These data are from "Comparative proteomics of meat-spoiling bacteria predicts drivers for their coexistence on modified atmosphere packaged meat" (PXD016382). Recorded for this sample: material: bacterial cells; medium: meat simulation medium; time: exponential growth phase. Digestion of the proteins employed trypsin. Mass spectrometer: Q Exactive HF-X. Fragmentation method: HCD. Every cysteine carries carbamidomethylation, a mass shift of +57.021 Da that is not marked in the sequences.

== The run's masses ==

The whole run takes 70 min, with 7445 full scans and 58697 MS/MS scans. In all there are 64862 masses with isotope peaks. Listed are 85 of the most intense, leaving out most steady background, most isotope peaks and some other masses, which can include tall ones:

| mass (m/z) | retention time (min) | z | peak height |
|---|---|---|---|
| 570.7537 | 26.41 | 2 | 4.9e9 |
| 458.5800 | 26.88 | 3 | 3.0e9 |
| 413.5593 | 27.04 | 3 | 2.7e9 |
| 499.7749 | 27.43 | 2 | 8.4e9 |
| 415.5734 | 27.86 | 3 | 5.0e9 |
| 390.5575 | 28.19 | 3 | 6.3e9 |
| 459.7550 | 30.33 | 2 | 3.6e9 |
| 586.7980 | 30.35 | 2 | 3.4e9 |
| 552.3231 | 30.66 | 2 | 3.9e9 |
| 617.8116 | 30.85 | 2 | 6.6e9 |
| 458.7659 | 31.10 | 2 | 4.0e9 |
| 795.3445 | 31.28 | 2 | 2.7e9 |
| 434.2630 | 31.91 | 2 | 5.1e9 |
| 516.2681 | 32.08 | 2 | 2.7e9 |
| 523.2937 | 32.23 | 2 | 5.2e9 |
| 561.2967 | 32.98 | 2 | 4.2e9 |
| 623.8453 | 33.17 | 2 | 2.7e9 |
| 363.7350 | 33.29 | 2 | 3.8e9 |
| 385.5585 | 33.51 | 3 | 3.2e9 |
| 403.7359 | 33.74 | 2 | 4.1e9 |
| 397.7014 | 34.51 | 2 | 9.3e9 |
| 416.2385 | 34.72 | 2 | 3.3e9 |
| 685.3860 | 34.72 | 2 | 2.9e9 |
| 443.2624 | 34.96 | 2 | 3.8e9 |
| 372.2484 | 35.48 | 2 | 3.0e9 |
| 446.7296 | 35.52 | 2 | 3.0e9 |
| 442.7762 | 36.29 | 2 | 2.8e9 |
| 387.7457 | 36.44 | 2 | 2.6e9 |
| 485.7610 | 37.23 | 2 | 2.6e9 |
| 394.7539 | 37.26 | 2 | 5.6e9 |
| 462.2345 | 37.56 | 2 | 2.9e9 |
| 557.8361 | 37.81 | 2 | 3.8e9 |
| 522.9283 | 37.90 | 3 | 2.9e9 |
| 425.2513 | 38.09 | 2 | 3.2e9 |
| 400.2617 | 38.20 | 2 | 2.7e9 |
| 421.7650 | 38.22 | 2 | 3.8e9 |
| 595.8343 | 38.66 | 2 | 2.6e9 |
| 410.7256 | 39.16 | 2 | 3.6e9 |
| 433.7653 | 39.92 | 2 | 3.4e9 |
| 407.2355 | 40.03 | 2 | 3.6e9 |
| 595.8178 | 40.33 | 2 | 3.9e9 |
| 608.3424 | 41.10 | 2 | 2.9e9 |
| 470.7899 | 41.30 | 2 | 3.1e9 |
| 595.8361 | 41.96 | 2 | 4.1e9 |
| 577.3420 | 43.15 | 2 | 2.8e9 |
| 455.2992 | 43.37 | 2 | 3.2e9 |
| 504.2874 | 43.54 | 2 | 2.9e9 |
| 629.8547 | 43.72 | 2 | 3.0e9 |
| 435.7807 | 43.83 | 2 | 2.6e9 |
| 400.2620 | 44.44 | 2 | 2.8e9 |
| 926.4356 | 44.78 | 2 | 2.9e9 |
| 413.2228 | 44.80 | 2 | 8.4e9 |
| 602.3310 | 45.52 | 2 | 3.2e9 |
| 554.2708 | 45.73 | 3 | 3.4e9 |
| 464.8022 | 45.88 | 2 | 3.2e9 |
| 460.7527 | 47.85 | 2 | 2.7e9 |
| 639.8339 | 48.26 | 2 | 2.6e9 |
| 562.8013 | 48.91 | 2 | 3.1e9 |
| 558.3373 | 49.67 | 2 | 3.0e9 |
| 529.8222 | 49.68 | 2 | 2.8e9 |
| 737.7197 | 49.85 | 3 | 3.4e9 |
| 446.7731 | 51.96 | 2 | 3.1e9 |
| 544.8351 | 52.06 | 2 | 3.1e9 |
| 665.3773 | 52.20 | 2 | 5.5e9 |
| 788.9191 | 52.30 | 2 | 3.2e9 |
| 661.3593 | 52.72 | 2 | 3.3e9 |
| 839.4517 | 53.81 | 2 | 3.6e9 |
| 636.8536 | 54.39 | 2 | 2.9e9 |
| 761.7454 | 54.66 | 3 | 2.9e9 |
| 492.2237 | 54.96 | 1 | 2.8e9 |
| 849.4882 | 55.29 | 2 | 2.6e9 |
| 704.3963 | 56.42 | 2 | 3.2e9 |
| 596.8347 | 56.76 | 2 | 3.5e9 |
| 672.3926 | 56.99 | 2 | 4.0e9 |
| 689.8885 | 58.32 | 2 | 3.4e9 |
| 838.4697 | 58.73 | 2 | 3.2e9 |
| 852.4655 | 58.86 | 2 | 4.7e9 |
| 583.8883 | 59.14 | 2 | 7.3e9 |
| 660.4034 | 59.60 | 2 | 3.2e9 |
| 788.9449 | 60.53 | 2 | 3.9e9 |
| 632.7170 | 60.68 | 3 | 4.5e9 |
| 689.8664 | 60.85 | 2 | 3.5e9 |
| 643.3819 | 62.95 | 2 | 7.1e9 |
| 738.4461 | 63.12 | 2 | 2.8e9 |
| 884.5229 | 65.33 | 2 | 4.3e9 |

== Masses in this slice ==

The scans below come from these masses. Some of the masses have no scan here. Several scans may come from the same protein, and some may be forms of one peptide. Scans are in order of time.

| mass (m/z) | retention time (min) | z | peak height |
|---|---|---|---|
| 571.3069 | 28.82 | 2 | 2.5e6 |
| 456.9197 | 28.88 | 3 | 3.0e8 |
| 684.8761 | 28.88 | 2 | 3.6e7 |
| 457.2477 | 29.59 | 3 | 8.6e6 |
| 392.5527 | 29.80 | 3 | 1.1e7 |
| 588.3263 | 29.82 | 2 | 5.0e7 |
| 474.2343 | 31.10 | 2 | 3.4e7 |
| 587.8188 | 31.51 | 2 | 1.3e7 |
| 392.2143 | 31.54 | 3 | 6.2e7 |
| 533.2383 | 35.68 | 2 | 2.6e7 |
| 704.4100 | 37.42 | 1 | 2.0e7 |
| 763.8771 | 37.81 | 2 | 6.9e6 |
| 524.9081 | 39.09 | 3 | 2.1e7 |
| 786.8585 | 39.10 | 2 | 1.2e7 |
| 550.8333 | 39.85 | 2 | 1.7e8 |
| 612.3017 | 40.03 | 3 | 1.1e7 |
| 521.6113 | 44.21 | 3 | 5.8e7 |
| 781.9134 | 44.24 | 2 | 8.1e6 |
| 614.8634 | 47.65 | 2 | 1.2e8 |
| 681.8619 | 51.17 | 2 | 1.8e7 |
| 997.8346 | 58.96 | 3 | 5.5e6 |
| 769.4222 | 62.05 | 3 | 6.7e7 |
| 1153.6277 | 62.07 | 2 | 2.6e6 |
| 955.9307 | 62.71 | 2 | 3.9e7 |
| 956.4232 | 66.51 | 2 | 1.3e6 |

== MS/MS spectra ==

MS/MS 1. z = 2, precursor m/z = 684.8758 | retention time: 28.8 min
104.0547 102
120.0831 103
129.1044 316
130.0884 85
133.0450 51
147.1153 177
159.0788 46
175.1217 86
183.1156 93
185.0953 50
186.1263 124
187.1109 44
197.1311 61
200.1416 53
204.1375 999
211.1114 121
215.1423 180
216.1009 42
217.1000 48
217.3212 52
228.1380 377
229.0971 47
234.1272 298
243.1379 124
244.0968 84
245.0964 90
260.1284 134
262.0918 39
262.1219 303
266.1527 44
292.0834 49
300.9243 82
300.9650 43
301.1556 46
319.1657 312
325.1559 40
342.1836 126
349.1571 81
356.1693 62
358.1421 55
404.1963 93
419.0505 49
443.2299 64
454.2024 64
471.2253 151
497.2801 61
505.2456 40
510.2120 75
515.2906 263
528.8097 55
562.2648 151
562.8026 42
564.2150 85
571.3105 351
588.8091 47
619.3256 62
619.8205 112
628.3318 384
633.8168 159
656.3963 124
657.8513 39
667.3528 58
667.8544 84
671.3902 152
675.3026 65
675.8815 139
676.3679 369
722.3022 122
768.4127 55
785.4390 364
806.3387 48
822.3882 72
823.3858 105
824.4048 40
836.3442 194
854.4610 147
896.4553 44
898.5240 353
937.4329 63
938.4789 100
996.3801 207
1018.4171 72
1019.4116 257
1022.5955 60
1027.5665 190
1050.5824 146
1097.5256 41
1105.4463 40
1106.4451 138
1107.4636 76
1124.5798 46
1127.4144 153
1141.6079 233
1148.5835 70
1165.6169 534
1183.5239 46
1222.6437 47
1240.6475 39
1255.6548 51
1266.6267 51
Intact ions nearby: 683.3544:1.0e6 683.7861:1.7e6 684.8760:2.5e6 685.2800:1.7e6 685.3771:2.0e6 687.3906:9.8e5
Possible identities: {"LNNELNRPVDGK": 0.99}
Assignments:
mz,ion
129.1044,y1-18
130.0884,y1-17
147.1153,y1
186.1263,y2-18
187.1109,y2-17
197.1311,internal-PV
200.1416,a2
204.1375,y2
211.1114,b2-17
215.1423,internal-EL-28
216.1009,internal-NE-28
228.1380,b2
229.0971,internal-NN
243.1379,internal-EL
244.0968,internal-NE
301.1556,y3-18
319.1657,y3
325.1559,b3-17
342.1836,b3
358.1421,internal-NNE
443.2299,a4
454.2024,b4-17
471.2253,b4
497.2801,y5-18
515.2906,y5
562.8026,y10-17^2
571.3105,y10^2
619.3256,y11-18^2
619.8205,y11-17^2
628.3318,y11^2
671.3902,y6
676.3679,p-17^2
768.4127,y7-17
785.4390,y7
854.4610,b7
898.5240,y8
1022.5955,a9
1027.5665,y9
1050.5824,b9
1124.5798,y10-17
1141.6079,y10
1148.5835,b10-17
1165.6169,b10
1222.6437,b11
1255.6548,y11

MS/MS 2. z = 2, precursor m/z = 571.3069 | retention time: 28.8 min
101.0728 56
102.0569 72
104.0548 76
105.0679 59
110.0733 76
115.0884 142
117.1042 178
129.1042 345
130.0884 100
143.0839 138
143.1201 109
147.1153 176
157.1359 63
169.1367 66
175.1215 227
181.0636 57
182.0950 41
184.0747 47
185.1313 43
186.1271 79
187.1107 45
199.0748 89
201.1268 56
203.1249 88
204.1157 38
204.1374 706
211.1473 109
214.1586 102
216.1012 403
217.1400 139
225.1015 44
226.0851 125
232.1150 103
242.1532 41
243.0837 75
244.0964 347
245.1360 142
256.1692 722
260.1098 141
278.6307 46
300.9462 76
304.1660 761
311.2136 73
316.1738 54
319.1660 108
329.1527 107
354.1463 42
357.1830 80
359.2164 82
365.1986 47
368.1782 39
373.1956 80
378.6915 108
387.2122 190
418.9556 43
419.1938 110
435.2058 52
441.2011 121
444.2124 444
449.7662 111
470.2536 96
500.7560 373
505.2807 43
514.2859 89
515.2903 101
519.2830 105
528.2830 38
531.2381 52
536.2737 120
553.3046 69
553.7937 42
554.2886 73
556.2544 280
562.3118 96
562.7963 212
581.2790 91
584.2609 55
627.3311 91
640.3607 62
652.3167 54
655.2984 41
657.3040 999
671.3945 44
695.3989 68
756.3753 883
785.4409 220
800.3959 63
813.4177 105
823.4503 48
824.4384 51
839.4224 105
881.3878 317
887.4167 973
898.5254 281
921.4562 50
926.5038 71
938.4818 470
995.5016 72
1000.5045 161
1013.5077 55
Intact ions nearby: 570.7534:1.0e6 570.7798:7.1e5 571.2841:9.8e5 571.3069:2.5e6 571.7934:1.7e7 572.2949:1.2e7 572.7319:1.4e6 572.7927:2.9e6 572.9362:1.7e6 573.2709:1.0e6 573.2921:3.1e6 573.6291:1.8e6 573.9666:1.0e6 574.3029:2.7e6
Relative to scan 1, this peptide measures about 227.14 Da lighter. Shared peaks include that scan's y1, y2, y3, y5, y6, y7 and y8. Shifted by that mass: that scan's b7 to 627.3311 (b5 here), b9 to 823.4503 (b7 here), b10 to 938.4818 (b8 here), b11 to 995.5016 (b9 here).
Possible identities: {"NELNRPVDGK": 0.99}
Assignments:
mz,ion
102.0569,E immonium
129.1042,y1-18
130.0884,y1-17
147.1153,y1
186.1271,y2-18
187.1107,y2-17
204.1374,y2
216.1012,a2
226.0851,b2-18
244.0964,b2
319.1660,y3
357.1830,b3
449.7662,y8^2
505.2807,y9-18^2
514.2859,y9^2
515.2903,y5
562.7963,p-17^2
627.3311,b5
671.3945,y6
785.4409,y7
823.4503,b7
898.5254,y8
921.4562,b8-17
938.4818,b8
995.5016,b9

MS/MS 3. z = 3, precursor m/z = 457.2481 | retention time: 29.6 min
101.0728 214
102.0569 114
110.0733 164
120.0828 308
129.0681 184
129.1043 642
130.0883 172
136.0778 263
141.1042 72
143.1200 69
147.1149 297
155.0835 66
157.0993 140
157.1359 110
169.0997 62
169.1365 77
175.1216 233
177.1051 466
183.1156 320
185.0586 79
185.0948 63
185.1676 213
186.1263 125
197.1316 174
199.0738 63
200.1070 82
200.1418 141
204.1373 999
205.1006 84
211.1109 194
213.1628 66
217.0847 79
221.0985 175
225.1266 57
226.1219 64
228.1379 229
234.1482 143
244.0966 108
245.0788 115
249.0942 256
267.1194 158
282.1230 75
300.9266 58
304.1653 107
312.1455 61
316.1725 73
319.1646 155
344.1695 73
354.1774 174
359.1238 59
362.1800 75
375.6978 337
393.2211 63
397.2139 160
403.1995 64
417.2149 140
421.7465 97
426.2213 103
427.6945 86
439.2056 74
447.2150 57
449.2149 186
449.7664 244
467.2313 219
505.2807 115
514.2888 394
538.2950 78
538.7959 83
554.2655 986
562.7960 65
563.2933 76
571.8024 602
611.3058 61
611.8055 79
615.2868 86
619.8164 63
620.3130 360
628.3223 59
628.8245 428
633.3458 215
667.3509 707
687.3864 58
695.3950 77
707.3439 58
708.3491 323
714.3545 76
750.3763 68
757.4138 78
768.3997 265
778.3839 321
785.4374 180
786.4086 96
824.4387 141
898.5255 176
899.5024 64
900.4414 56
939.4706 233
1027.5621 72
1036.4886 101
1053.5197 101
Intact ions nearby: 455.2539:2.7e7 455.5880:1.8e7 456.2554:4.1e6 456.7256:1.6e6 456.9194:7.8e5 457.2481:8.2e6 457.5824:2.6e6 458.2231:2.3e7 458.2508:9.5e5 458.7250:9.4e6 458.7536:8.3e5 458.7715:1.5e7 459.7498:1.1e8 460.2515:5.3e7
Compared with scan 1, the neutral mass is about 0.99 Da heavier. Shared peaks include scan 1's b2, y1, y2, y3, y7, y8 and y9. Moved by the same mass, divided by the ion's charge: scan 1's y10^2 to 571.8024, y11^2 to 628.8245.
Possible identities: {"LNN(+0.98)ELNRPVDGK": 0.99}
Assignments:
mz,ion
102.0569,E immonium
129.1043,y1-18
130.0883,y1-17
147.1149,y1
186.1263,y2-18
200.1418,a2
204.1373,y2
211.1109,b2-17
228.1379,b2
319.1646,y3
359.1238,internal-NN(+0.98)E
393.2211,y7^2
449.7664,y8^2
505.2807,y9-18^2
514.2888,y9^2
562.7960,y10-18^2
563.2933,y10-17^2
571.8024,y10^2
619.8164,y11-18^2
620.3130,y11-17^2
628.8245,y11^2
785.4374,y7
898.5255,y8
1027.5621,y9

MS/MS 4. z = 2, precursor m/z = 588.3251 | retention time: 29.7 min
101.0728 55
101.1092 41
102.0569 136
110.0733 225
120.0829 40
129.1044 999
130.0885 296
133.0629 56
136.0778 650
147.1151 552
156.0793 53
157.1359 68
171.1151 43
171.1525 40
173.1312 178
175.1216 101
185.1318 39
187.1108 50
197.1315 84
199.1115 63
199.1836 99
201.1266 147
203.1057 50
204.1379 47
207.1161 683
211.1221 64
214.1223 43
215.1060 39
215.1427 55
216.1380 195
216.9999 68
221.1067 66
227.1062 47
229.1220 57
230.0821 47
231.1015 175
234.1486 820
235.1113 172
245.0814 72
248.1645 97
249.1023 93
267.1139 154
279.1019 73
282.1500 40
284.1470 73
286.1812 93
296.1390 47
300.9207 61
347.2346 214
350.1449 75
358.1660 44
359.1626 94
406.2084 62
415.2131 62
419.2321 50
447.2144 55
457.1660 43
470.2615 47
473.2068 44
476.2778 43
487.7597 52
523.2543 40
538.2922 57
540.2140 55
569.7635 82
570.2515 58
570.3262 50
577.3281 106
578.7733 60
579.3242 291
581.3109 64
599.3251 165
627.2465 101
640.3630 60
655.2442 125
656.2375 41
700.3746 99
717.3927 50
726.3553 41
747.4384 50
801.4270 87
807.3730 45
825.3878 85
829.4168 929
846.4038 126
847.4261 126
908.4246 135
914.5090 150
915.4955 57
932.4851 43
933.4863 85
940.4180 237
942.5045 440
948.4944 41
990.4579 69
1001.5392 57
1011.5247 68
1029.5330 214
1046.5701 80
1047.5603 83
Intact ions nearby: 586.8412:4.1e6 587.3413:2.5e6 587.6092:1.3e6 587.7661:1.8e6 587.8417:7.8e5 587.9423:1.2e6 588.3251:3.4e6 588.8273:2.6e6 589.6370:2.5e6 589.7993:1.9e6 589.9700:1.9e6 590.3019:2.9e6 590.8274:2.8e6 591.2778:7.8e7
Possible identities: {"ARELETEISK": 0.99}
Assignments:
mz,ion
101.1092,K immonium
102.0569,E immonium
129.1044,y1-18
130.0885,y1-17
147.1151,y1
211.1221,b2-17
216.1380,y2-18
234.1486,y2
347.2346,y3
406.2084,b7-18^2
415.2131,b7^2
476.2778,y4
577.3281,y5
579.3242,p-18^2
581.3109,b5-18
599.3251,b5
700.3746,b6
801.4270,a7
829.4168,b7
914.5090,a8
942.5045,b8
948.4944,y8
1001.5392,a9
1011.5247,b9-18
1029.5330,b9

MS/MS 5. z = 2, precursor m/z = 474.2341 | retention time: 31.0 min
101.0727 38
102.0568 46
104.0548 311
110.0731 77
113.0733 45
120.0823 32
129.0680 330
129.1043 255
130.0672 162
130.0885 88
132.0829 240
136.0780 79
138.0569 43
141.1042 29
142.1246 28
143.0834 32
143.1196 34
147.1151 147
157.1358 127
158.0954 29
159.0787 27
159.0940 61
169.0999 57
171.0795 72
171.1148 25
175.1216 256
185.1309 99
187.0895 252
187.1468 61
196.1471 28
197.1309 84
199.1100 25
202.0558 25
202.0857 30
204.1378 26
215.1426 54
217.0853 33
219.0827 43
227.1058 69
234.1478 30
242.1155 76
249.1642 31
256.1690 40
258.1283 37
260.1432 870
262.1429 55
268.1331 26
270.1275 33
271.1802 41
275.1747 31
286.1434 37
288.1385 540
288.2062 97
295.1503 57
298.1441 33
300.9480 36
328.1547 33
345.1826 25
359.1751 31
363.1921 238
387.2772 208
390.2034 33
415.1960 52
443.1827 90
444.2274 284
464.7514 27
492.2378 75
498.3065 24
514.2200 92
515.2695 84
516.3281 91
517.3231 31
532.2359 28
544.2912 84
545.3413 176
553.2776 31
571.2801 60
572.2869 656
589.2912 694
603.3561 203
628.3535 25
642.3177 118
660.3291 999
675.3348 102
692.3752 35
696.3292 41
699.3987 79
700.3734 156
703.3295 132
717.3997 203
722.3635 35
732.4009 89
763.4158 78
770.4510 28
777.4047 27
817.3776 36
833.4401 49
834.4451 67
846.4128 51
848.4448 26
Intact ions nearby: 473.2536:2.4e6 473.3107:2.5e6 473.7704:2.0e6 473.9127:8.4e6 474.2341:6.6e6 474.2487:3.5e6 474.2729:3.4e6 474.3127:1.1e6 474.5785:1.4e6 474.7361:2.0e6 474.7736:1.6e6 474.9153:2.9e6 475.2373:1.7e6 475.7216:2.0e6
Possible identities: {"TWAPETDK": 0.99}
Assignments:
mz,ion
102.0568,E immonium
129.1043,y1-18
130.0885,y1-17
147.1151,y1
159.0940,W immonium
260.1432,a2
262.1429,y2
270.1275,b2-18
286.1434,y5-18^2
288.1385,b2
295.1503,y5^2
298.1441,internal-APE
328.1547,internal-PET
345.1826,y3-18
359.1751,b3
363.1921,y3
415.1960,y7-17^2
443.1827,internal-PETD
492.2378,y4
571.2801,y5-18
589.2912,y5
642.3177,y6-18
660.3291,y6
846.4128,y7
Probable second peptide in the scan: LAAM(+15.99)PTISK, charge 2, m/z 474.27; its peaks: b2 185.1309, y2 234.1478, b3 256.1690, y5 545.3413, y6 692.3752, y7 763.4158, y8 834.4451

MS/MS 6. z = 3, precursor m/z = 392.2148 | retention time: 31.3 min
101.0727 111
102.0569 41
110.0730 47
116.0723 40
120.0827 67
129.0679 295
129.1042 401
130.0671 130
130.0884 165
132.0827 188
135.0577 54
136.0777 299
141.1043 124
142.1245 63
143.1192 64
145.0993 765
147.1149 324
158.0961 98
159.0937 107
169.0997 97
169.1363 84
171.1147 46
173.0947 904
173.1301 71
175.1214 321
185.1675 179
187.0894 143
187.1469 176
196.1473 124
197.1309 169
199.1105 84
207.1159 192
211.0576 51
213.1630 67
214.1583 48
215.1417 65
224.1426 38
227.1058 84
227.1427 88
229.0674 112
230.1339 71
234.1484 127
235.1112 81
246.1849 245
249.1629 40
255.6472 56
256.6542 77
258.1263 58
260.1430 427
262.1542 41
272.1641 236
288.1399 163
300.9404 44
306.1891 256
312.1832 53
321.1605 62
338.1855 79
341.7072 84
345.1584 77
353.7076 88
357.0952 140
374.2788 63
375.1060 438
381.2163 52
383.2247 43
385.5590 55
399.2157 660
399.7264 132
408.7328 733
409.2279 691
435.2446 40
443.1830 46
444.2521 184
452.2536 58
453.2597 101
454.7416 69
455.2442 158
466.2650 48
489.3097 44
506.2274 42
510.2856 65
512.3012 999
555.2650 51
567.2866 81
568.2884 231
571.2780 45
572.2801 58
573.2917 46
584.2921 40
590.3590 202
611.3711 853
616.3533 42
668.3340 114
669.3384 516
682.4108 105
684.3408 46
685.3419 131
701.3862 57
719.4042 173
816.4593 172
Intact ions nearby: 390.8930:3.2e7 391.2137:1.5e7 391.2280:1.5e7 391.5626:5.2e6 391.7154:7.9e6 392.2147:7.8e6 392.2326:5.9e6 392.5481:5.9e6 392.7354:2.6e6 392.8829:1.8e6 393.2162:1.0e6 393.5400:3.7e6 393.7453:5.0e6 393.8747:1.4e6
Relative to scan 5, the neutral mass is about 227.17 Da heavier. Shared peaks include scan 5's b2 and y1. Shifted by that mass, divided by the ion's charge: scan 5's y2 to 489.3097 (y4 here), y3 to 590.3590 (y5 here), y4 to 719.4042 (y6 here), y5 to 816.4593 (y7 here), y5^2 to 408.7328 (y7^2 here).
Possible identities: {"TWAPETDKVK": 0.99}
Assignments:
mz,ion
102.0569,E immonium
129.1042,y1-18
130.0884,y1-17
147.1149,y1
159.0937,W immonium
246.1849,y2
260.1430,a2
288.1399,b2
374.2788,y3
399.7264,y7-18^2
408.7328,y7^2
435.2446,y8-18^2
444.2521,y8^2
489.3097,y4
590.3590,y5
701.3862,y6-18
719.4042,y6
816.4593,y7

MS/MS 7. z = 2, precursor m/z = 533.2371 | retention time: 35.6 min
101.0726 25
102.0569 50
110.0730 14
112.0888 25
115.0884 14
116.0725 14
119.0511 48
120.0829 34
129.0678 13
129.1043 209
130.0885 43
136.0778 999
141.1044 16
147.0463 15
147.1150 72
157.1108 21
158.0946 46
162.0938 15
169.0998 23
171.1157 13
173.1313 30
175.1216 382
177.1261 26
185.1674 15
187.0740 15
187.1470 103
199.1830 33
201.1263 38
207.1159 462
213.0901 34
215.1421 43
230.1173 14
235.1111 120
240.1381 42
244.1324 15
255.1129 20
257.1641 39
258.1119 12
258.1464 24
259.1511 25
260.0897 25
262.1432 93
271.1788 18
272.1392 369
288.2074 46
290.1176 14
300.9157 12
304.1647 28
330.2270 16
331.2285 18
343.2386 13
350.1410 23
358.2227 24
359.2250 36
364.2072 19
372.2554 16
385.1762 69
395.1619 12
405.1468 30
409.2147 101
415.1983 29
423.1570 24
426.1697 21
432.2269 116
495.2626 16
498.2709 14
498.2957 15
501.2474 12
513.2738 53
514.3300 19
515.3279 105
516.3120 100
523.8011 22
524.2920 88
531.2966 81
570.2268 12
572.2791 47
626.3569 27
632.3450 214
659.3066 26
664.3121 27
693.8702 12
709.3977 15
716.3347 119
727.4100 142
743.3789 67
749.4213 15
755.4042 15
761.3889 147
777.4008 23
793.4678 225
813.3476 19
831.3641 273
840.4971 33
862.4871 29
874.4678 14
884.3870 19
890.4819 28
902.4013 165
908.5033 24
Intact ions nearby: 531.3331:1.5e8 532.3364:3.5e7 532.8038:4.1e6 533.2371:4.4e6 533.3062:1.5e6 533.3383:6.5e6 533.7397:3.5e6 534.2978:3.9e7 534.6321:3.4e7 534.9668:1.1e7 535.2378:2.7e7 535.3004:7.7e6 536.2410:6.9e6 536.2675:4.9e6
Possible identities: {"YADGSYFDK": 0.99}
Assignments:
mz,ion
120.0829,F immonium
129.1043,y1-18
130.0885,y1-17
136.0778,Y immonium
147.1150,y1
207.1159,a2
235.1111,b2
244.1324,y2-18
260.0897,internal-DGS
262.1432,y2
350.1410,b3
409.2147,y3
423.1570,internal-DGSY
426.1697,internal-YFD
572.2791,y4
659.3066,y5
716.3347,y6
813.3476,y7-18
831.3641,y7
884.3870,y8-18
902.4013,y8

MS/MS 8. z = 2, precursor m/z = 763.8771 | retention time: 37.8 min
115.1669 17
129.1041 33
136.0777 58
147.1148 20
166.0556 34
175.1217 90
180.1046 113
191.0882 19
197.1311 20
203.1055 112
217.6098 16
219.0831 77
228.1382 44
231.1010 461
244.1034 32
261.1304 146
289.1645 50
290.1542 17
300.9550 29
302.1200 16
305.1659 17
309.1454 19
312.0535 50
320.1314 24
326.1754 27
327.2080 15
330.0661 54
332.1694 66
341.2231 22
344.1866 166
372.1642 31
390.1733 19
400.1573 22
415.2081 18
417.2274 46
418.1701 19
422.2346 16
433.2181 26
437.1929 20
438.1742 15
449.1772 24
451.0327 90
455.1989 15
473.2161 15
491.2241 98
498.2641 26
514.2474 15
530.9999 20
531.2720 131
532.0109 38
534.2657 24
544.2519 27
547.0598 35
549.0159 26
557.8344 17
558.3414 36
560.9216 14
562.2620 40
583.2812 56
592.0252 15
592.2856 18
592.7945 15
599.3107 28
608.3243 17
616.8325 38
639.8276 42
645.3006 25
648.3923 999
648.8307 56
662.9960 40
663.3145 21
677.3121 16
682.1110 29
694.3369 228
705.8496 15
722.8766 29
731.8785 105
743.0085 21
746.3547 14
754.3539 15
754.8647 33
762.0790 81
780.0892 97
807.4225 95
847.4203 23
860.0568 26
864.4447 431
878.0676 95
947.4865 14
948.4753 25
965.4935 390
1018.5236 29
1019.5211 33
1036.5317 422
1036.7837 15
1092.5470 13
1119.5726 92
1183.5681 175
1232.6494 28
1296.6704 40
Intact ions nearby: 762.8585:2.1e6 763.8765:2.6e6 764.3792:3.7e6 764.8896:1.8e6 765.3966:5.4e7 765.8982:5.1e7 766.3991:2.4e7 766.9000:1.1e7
Possible identities: {"TEIM(+15.99)ATGLYNQNR": 0.99}
Assignments:
mz,ion
136.0777,Y immonium
175.1217,y1
191.0882,internal-M(+15.99)A-28
203.1055,a2
219.0831,internal-M(+15.99)A
231.1010,b2
261.1304,internal-IM(+15.99)
289.1645,y2
302.1200,internal-M(+15.99)AT-18
320.1314,internal-M(+15.99)AT
326.1754,b3-18
332.1694,internal-IM(+15.99)A
344.1866,b3
372.1642,internal-EIM(+15.99)-18
390.1733,internal-EIM(+15.99)
417.2274,y3
433.2181,internal-IM(+15.99)AT
473.2161,b4-18
491.2241,b4
498.2641,b5-64
514.2474,y4-17
531.2720,y4
534.2657,a5
544.2519,b5-18
562.2620,b5
583.2812,y10-18^2
592.2856,y10^2
599.3107,b6-64
616.8325,y11-64^2
639.8276,y11-18^2
645.3006,b6-18
648.8307,y11^2
663.3145,b6
677.3121,y5-17
694.3369,y5
731.8785,p-64^2
807.4225,y6
847.4203,y7-17
864.4447,y7
947.4865,y8-18
948.4753,y8-17
965.4935,y8
1018.5236,y9-18
1019.5211,y9-18+i
1036.5317,y9
1119.5726,y10-64
1183.5681,y10
1232.6494,y11-64

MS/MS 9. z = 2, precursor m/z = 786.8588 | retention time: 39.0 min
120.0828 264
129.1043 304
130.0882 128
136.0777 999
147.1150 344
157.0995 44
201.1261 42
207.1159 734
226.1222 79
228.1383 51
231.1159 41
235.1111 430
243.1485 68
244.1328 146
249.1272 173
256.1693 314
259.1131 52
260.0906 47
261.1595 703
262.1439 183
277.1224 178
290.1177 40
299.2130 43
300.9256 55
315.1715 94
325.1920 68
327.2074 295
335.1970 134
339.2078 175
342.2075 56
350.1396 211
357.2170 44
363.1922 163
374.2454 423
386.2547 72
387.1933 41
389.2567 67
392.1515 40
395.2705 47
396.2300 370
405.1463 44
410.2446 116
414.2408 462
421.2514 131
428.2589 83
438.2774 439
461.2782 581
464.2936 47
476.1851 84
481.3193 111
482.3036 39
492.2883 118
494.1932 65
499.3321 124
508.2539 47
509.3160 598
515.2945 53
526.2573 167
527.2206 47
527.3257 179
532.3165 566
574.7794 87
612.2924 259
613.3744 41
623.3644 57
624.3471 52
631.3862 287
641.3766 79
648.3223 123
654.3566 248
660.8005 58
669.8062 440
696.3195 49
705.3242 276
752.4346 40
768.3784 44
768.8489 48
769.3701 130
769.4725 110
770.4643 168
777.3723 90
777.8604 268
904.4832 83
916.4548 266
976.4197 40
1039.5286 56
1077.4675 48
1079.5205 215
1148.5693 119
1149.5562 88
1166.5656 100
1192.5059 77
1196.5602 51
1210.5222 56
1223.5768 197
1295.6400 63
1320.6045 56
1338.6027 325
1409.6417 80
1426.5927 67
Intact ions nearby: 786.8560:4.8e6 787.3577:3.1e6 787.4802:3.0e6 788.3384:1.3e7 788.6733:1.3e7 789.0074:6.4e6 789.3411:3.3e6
Relative to scan 7, the neutral mass is about 507.24 Da heavier. The peaks in common include that scan's b2, b3, y1 and y2. Moved by the same mass: that scan's y3 to 916.4548 (y7 here), y4 to 1079.5205 (y8 here), y6 to 1223.5768 (y10 here), y7 to 1338.6027 (y11 here), y8 to 1409.6417 (y12 here).
Possible identities: {"YADGSYFDKYTDK": 0.99}
Assignments:
mz,ion
120.0828,F immonium
129.1043,y1-18
130.0882,y1-17
136.0777,Y immonium
147.1150,y1
207.1159,a2
235.1111,b2
244.1328,y2-18
260.0906,internal-DGS
262.1439,y2
350.1396,b3
363.1922,y3
476.1851,b5-18
494.1932,b5
526.2573,y4
574.7794,y9-18^2
612.2924,y10^2
654.3566,y5
660.8005,y11-18^2
669.8062,y11^2
696.3195,y12-18^2
705.3242,y12^2
916.4548,y7
1079.5205,y8
1192.5059,b10-18
1210.5222,b10
1223.5768,y10
1320.6045,y11-18
1338.6027,y11
1409.6417,y12
1426.5927,b12

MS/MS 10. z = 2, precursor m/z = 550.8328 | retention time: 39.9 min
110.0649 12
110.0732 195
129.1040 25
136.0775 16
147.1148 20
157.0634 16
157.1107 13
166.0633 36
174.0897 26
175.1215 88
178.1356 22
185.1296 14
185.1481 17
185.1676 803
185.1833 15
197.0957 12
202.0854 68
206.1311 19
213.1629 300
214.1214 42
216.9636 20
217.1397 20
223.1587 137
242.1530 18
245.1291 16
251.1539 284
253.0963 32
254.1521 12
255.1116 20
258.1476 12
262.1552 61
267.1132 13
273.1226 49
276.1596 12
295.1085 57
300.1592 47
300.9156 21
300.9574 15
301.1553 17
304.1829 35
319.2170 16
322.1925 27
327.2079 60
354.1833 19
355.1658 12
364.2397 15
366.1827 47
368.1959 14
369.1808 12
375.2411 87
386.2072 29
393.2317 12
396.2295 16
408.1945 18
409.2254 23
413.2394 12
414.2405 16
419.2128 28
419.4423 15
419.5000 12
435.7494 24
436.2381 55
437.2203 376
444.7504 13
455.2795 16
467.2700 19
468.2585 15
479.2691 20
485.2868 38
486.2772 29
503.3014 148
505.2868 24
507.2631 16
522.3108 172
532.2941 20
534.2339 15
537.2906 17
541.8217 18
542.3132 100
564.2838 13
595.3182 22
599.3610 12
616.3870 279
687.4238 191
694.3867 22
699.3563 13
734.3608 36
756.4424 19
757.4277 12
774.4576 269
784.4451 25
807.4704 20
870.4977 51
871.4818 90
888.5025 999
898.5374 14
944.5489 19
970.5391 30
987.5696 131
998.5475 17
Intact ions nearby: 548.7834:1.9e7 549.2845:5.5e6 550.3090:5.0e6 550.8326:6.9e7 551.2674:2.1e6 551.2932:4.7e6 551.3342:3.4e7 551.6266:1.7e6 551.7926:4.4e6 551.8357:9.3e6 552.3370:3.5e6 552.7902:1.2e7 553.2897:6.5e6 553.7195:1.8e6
Possible identities: {"IVNSALQLSR": 0.99}
Assignments:
mz,ion
157.1107,y1-18
174.0897,internal-NS-28
175.1215,y1
185.1296,internal-AL
185.1676,a2
202.0854,internal-NS
213.1629,b2
214.1214,internal-VN
242.1530,internal-LQ
245.1291,y2-17
255.1116,internal-NSA-18
262.1552,y2
273.1226,internal-NSA
301.1553,internal-VNS
327.2079,b3
375.2411,y3
386.2072,internal-NSAL
396.2295,b4-18
414.2405,b4
435.7494,y8-18^2
436.2381,y8-17^2
444.7504,y8^2
467.2700,b5-18
485.2868,y4-18
486.2772,y4-17
503.3014,y4
541.8217,p-18^2
599.3610,y5-17
616.3870,y5
687.4238,y6
756.4424,y7-18
757.4277,y7-17
774.4576,y7
870.4977,y8-18
871.4818,y8-17
888.5025,y8
970.5391,y9-17
987.5696,y9

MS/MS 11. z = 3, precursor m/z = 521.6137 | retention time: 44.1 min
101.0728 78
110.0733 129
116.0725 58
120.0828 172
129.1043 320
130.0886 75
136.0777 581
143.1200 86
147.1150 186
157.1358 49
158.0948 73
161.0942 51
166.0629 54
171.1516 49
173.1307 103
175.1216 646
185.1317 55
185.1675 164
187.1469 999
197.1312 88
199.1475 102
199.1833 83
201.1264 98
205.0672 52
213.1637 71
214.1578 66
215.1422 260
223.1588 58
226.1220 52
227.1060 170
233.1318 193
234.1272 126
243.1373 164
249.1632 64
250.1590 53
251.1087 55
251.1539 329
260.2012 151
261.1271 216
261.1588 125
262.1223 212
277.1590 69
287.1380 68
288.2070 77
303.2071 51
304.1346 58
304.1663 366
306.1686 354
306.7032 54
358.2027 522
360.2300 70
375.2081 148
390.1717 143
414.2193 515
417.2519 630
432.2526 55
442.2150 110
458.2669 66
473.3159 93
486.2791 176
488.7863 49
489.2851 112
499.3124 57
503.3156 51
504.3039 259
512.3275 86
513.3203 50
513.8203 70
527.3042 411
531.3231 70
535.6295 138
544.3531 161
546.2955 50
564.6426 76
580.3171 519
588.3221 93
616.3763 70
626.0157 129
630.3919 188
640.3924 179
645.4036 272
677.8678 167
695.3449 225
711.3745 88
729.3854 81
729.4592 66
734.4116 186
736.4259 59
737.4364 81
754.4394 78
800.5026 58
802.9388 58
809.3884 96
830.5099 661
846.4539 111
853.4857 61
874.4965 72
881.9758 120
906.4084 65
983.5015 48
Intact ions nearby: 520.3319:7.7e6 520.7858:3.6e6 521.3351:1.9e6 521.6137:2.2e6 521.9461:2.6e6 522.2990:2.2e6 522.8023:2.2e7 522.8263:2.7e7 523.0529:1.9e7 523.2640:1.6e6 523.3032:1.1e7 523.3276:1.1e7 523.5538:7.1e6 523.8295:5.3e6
Possible identities: {"LHYLINNDYIER": 0.99}
Assignments:
mz,ion
110.0733,H immonium
136.0777,Y immonium
158.0948,y1-17
175.1216,y1
223.1588,a2
251.1539,b2
287.1380,y2-17
304.1663,y2
414.2193,b3
417.2519,y3
499.3124,a4
527.3042,b4
580.3171,y4
640.3924,b5
695.3449,y5
736.4259,b6-18
754.4394,b6
809.3884,y6
906.4084,y7-17
983.5015,b8

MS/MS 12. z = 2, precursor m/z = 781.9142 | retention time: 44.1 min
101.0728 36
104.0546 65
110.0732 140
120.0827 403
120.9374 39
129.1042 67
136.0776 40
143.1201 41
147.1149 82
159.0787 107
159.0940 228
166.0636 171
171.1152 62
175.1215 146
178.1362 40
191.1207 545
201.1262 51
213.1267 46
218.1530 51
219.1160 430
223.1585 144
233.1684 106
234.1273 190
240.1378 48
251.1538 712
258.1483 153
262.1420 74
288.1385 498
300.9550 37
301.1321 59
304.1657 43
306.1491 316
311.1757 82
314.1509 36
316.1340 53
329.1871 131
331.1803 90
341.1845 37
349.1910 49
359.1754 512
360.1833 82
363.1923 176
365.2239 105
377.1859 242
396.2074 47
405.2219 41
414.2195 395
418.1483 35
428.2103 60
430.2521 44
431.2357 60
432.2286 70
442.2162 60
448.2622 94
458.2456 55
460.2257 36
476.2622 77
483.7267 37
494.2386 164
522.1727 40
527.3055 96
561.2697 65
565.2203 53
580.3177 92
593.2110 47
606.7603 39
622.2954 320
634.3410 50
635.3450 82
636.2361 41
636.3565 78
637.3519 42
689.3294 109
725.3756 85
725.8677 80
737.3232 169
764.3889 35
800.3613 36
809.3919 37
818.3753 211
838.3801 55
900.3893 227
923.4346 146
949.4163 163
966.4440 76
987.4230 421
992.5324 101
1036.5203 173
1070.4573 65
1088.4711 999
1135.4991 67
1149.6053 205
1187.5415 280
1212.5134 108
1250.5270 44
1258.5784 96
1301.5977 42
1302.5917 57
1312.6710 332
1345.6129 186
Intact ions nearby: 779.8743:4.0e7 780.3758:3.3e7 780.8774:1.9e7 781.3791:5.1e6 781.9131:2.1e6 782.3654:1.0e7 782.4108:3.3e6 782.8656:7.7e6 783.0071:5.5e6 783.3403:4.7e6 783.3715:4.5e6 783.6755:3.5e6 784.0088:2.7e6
Same neutral mass as scan 11, in a different charge state and at about the same time. Recurring here: that scan's b2, b3, b4, y1, y2, y4 and y6.
Possible identities: {"LHYLINNDYIER": 0.99}
Assignments:
mz,ion
110.0732,H immonium
136.0776,Y immonium
175.1215,y1
223.1585,a2
251.1538,b2
304.1657,y2
396.2074,b3-18
414.2195,b3
527.3055,b4
580.3177,y4
725.3756,y11^2
809.3919,y6
923.4346,y7
1036.5203,y8
1149.6053,y9
1312.6710,y10
Probable second peptide in the scan: AFSAVTSYDGAMTDK, charge 2, m/z 782.36; its peaks: y1 147.1149, b2 219.1160, y2 262.1420, b3 306.1491, y3 363.1923, b4 377.1859, y4 494.2386, y6 622.2954, y7 737.3232, y8 900.3893, y9 987.4230, y10 1088.4711, y11 1187.5415, y12 1258.5784, b13 1302.5917, y13 1345.6129

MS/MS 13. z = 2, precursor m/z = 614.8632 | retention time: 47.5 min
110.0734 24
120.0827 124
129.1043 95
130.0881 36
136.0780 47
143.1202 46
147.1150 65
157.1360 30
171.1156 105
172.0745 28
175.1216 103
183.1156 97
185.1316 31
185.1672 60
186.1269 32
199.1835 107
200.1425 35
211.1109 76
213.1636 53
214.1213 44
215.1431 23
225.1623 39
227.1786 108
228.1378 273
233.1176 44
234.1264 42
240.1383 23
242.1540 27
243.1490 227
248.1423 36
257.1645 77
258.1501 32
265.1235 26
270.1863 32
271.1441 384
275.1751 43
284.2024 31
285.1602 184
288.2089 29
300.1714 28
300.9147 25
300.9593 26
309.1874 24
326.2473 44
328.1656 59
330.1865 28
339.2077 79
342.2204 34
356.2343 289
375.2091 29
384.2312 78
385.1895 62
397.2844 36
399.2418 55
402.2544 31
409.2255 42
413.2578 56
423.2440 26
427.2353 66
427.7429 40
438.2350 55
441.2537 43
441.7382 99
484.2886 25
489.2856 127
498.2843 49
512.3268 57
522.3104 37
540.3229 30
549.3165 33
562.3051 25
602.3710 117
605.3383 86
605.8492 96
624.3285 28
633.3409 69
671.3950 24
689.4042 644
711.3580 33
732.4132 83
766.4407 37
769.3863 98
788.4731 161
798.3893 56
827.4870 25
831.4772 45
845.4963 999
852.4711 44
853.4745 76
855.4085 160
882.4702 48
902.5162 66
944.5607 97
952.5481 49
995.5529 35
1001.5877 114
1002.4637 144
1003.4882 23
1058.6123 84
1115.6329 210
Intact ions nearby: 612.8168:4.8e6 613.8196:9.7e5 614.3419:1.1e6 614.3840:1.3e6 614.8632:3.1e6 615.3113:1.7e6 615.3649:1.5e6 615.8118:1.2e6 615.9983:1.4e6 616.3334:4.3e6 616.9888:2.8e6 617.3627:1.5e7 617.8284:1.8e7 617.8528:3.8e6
Possible identities: {"IGGGVGVSLSNLR": 0.99}
Assignments:
mz,ion
143.1202,a2
171.1156,b2
172.0745,internal-GGG
175.1216,y1
200.1425,a3
214.1213,internal-GGV
228.1378,b3
257.1645,a4
271.1441,internal-GGGV
285.1602,b4
288.2089,y2
356.2343,a5
384.2312,b5
402.2544,y3
413.2578,a6
441.2537,b6
489.2856,y4
512.3268,a7
522.3104,b7-18
540.3229,b7
549.3165,y12-18^2
602.3710,y5
671.3950,y6-18
689.4042,y6
788.4731,y7
827.4870,y8-18
845.4963,y8
944.5607,y9
1001.5877,y10
1058.6123,y11
1115.6329,y12

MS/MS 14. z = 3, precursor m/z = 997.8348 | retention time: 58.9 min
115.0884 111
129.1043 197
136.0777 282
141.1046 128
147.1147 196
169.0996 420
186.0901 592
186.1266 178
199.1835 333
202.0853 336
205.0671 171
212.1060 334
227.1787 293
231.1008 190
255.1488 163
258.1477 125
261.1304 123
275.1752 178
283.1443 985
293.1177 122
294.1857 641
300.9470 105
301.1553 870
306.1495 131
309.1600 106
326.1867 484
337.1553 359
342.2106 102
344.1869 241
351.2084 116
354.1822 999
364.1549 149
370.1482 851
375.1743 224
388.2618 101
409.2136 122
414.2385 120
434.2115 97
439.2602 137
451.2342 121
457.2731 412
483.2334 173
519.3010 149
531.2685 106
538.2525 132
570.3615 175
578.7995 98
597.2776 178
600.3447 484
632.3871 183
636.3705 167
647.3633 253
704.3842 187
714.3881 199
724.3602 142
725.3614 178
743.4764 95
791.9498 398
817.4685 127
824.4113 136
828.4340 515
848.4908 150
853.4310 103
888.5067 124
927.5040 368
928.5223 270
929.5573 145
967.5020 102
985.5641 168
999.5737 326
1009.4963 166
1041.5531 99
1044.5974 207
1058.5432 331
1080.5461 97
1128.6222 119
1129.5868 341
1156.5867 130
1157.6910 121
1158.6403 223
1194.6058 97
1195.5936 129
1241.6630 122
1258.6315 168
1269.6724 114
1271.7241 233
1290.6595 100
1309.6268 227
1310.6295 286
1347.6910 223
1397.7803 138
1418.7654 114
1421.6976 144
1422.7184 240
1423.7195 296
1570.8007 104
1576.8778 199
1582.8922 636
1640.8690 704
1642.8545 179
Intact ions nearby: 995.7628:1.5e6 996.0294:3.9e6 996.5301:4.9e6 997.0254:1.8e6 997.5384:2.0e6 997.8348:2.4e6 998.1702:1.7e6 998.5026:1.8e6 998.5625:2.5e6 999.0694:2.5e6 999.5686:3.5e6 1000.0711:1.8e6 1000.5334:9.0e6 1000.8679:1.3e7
Possible identities: {"VYGKPFSYVDITAEYEAMVNNPDIQK": 0.99}
Assignments:
mz,ion
129.1043,y1-18
136.0777,Y immonium
147.1147,y1
258.1477,y2-17
275.1752,y2
388.2618,y3
578.7995,b10^2
600.3447,y5
714.3881,y6
828.4340,y7
927.5040,y8
1041.5531,b9
1058.5432,y9
1129.5868,y10
1156.5867,b10
1258.6315,y11
1269.6724,b11
1421.6976,y12
1570.8007,b14
Probable second peptide in the scan: SNVLPNDVDLSVALTPTLK, charge 2, m/z 998.57; its peaks: b2 202.0853, b3 301.1553, b4 414.2385, y7 743.4764, y11 1157.6910, y15 1582.8922

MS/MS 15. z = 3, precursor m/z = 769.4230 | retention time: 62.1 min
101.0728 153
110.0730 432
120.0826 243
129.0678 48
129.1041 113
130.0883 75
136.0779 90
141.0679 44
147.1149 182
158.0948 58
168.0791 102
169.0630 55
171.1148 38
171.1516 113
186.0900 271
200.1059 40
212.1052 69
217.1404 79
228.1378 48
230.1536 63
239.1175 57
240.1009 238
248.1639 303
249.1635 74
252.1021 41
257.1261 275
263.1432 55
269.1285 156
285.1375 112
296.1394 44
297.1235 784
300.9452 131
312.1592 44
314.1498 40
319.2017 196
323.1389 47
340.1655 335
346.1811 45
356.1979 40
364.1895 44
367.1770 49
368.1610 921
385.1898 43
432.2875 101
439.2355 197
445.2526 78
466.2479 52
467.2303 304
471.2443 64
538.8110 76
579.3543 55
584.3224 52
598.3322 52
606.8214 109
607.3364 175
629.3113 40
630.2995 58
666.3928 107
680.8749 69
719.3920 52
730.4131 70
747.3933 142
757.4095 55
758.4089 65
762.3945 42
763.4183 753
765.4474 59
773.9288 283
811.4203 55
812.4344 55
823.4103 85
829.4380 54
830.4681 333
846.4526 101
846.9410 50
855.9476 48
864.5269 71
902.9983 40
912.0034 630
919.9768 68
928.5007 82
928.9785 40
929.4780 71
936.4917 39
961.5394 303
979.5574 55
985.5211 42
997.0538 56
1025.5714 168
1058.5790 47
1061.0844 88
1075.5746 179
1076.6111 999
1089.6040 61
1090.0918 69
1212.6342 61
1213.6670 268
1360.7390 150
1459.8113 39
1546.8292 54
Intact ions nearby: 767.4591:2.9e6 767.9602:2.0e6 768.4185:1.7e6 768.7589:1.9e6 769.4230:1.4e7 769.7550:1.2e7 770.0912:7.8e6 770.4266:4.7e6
Possible identities: {"QGAGAVYLSVFHPDVVSFLATK": 0.99}
Assignments:
mz,ion
101.0728,a1
110.0730,H immonium
120.0826,F immonium
129.0678,internal-GA
129.1041,y1-18
130.0883,y1-17
136.0779,Y immonium
147.1149,y1
158.0948,a2
168.0791,b2-18
169.0630,b2-17
171.1148,internal-AV
186.0900,b2
200.1059,internal-AGA
228.1378,internal-GAV
230.1536,y2-18
239.1175,b3-18
240.1009,b3-17
248.1639,y2
257.1261,b3
263.1432,internal-VY
285.1375,internal-FH
296.1394,b4-18
297.1235,b4-17
312.1592,internal-PDV
314.1498,b4
319.2017,y3
346.1811,internal-YLS-18
364.1895,internal-YLS
367.1770,b5-18
368.1610,b5-17
385.1898,b5
432.2875,y4
466.2479,b6-18
467.2303,b6-17
471.2443,internal-SVFH
538.8110,y10^2
579.3543,y5
598.3322,y11-18^2
606.8214,b12-18^2
607.3364,y11^2
629.3113,b7-18
630.2995,b7-17
666.3928,y6
680.8749,y12^2
730.4131,y13^2
762.3945,b15-18^2
763.4183,p-18^3
765.4474,y7
773.9288,y14^2
812.4344,b16-17^2
829.4380,b9-18
830.4681,y15^2
855.9476,b17-17^2
864.5269,y8
902.9983,y16-18^2
912.0034,y16^2
928.5007,b10-18
928.9785,b18-18^2
929.4780,b10-17
961.5394,y17^2
979.5574,y9
985.5211,b19-18^2
997.0538,y18^2
1025.5714,y19^2
1061.0844,y20^2
1075.5746,b11-18
1076.6111,y10
1089.6040,y21^2
1212.6342,b12-18
1213.6670,y11
1360.7390,y12
1459.8113,y13
1546.8292,y14

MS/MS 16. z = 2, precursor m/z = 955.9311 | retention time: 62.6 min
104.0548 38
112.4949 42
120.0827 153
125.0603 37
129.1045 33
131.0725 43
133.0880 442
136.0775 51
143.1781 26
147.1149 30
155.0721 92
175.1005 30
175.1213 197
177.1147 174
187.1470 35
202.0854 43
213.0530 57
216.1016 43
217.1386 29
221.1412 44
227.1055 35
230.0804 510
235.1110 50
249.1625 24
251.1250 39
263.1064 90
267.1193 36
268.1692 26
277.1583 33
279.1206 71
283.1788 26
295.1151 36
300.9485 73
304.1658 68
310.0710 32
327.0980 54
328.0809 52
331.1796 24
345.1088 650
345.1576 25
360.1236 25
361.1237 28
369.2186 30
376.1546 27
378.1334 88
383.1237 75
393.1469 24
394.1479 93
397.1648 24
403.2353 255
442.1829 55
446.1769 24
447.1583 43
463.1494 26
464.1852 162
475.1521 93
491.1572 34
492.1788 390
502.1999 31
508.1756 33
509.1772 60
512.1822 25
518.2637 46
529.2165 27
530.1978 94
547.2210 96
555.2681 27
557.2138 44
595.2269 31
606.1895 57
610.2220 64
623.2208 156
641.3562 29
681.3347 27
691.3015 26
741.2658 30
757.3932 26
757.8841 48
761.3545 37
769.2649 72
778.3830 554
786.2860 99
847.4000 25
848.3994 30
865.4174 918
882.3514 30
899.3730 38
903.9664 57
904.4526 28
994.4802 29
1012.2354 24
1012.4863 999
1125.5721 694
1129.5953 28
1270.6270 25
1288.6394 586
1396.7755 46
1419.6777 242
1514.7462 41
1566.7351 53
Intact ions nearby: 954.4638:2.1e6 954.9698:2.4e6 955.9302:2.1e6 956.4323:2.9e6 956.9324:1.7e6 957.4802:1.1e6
Possible identities: {"NDDFMYLFSPYDVER": 0.99}
Assignments:
mz,ion
104.0548,M immonium
120.0827,F immonium
136.0775,Y immonium
175.1213,y1
202.0854,a2
213.0530,b2-17
230.0804,b2
235.1110,internal-FS
249.1625,internal-YL-28
251.1250,internal-FM-28
263.1064,internal-DF
267.1193,internal-MY-28
277.1583,internal-YL
279.1206,internal-FM
295.1151,internal-MY
304.1658,y2
327.0980,b3-18
328.0809,b3-17
345.1088,b3
376.1546,internal-PYD
378.1334,internal-DDF
394.1479,internal-DFM
403.2353,y3
442.1829,internal-FMY
464.1852,a4
475.1521,b4-17
492.1788,b4
509.1772,internal-DDFM
518.2637,y4
555.2681,internal-FMYL
557.2138,internal-DFMY
595.2269,a5
606.1895,b5-17
623.2208,b5
681.3347,y5
761.3545,y6-17
769.2649,b6-17
778.3830,y6
786.2860,b6
847.4000,y7-18
865.4174,y7
882.3514,b7-17
899.3730,b7
994.4802,y8-18
1012.4863,y8
1125.5721,y9
1270.6270,y10-18
1288.6394,y10
1419.6777,y11

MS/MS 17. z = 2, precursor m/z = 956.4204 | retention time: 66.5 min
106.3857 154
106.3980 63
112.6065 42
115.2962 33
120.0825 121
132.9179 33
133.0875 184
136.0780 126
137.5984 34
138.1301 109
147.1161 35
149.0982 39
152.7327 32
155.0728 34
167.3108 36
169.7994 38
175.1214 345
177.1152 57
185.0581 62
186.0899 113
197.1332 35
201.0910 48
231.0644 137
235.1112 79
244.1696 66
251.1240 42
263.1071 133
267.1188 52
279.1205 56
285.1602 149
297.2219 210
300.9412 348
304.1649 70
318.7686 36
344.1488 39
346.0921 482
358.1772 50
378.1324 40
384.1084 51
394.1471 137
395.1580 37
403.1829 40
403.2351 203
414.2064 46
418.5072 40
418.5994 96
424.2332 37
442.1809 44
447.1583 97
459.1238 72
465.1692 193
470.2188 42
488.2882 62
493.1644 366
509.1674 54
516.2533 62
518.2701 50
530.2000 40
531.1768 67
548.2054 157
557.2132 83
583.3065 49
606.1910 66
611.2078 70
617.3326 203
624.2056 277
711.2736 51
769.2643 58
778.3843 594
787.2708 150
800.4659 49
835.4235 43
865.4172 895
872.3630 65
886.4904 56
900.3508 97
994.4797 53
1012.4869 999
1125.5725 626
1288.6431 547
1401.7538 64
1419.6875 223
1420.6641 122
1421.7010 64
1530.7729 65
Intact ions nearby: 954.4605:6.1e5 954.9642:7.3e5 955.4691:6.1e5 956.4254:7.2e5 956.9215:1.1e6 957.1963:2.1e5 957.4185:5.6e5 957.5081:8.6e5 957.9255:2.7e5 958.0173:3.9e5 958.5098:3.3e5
Relative to scan 16, the neutral mass is about 0.98 Da heavier. Shared peaks include scan 16's y2, y3, y6, y7, y8, y9, y10 and y11. Moved by the same mass: that scan's b2 to 231.0644, b3 to 346.0921, b4 to 493.1644, b5 to 624.2056, b6 to 787.2708.
Possible identities: {"N(+0.98)DDFMYLFSPYDVER": 0.99}
Assignments:
mz,ion
120.0825,F immonium
136.0780,Y immonium
175.1214,y1
231.0644,b2
235.1112,internal-FS
251.1240,internal-FM-28
263.1071,internal-DF
279.1205,internal-FM
304.1649,y2
344.1488,internal-DVE
346.0921,b3
378.1324,internal-DDF
394.1471,internal-DFM
403.2351,y3
465.1692,a4
493.1644,b4
557.2132,internal-DFMY
606.1910,b5-18
624.2056,b5
769.2643,b6-18
778.3843,y6
787.2708,b6
865.4172,y7
872.3630,a7
900.3508,b7
994.4797,y8-18
1012.4869,y8
1125.5725,y9
1288.6431,y10
1419.6875,y11

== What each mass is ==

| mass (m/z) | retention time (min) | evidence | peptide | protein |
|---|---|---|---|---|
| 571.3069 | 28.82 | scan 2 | NELNRPVDGK | Ribonucleoside-diphosphate reductase (A0A1D2L5W9) |
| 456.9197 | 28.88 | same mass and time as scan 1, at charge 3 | LNNELNRPVDGK | Ribonucleoside-diphosphate reductase (A0A1D2L5W9) |
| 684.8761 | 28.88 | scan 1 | LNNELNRPVDGK | Ribonucleoside-diphosphate reductase (A0A1D2L5W9) |
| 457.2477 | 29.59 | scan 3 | LNN(+0.98)ELNRPVDGK | Ribonucleoside-diphosphate reductase (A0A1D2L5W9) |
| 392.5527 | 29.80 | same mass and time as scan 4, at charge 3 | ARELETEISK | Ribonucleoside-diphosphate reductase (A0A1D2L5W9) |
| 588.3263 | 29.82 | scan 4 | ARELETEISK | Ribonucleoside-diphosphate reductase (A0A1D2L5W9) |
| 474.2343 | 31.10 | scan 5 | TWAPETDK | Ribonucleoside-diphosphate reductase (A0A1D2L5W9) |
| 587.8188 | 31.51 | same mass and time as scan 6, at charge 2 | TWAPETDKVK | Ribonucleoside-diphosphate reductase (A0A1D2L5W9) |
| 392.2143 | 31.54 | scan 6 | TWAPETDKVK | Ribonucleoside-diphosphate reductase (A0A1D2L5W9) |
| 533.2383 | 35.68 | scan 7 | YADGSYFDK | Ribonucleoside-diphosphate reductase (A0A1D2L5W9) |
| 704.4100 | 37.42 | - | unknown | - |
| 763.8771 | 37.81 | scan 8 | TEIM(+15.99)ATGLYNQNR | Ribonucleoside-diphosphate reductase (A0A1D2L5W9) |
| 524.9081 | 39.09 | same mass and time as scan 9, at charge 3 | YADGSYFDKYTDK | Ribonucleoside-diphosphate reductase (A0A1D2L5W9) |
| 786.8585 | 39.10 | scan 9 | YADGSYFDKYTDK | Ribonucleoside-diphosphate reductase (A0A1D2L5W9) |
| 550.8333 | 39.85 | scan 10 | IVNSALQLSR | Ribonucleoside-diphosphate reductase (A0A1D2L5W9) |
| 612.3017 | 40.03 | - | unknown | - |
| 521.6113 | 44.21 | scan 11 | LHYLINNDYIER | Ribonucleoside-diphosphate reductase (A0A1D2L5W9) |
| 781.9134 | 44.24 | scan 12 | LHYLINNDYIER | Ribonucleoside-diphosphate reductase (A0A1D2L5W9) |
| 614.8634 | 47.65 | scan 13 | IGGGVGVSLSNLR | Ribonucleoside-diphosphate reductase (A0A1D2L5W9) |
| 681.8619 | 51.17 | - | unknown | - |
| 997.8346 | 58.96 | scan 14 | VYGKPFSYVDITAEYEAMVNNPDIQK | Ribonucleoside-diphosphate reductase (A0A1D2L5W9) |
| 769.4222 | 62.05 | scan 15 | QGAGAVYLSVFHPDVVSFLATK | Ribonucleoside-diphosphate reductase (A0A1D2L5W9) |
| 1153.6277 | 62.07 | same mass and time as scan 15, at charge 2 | QGAGAVYLSVFHPDVVSFLATK | Ribonucleoside-diphosphate reductase (A0A1D2L5W9) |
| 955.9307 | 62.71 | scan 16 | NDDFMYLFSPYDVER | Ribonucleoside-diphosphate reductase (A0A1D2L5W9) |
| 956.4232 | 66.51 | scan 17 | N(+0.98)DDFMYLFSPYDVER | Ribonucleoside-diphosphate reductase (A0A1D2L5W9) |

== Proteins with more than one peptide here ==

- Scans 1, 2, 3, 4, 5, 6, 7, 8, 9, 10, 11, 12, 13, 14, 15, 16 and 17: 14 peptides of Ribonucleoside-diphosphate reductase (CNY62_10775, A0A1D2L5W9). These scans cover residues 21-32, 64-75, 194-216, 253-274, 303-343, 348-357, 529-551 and 570-582 of its 726 residues.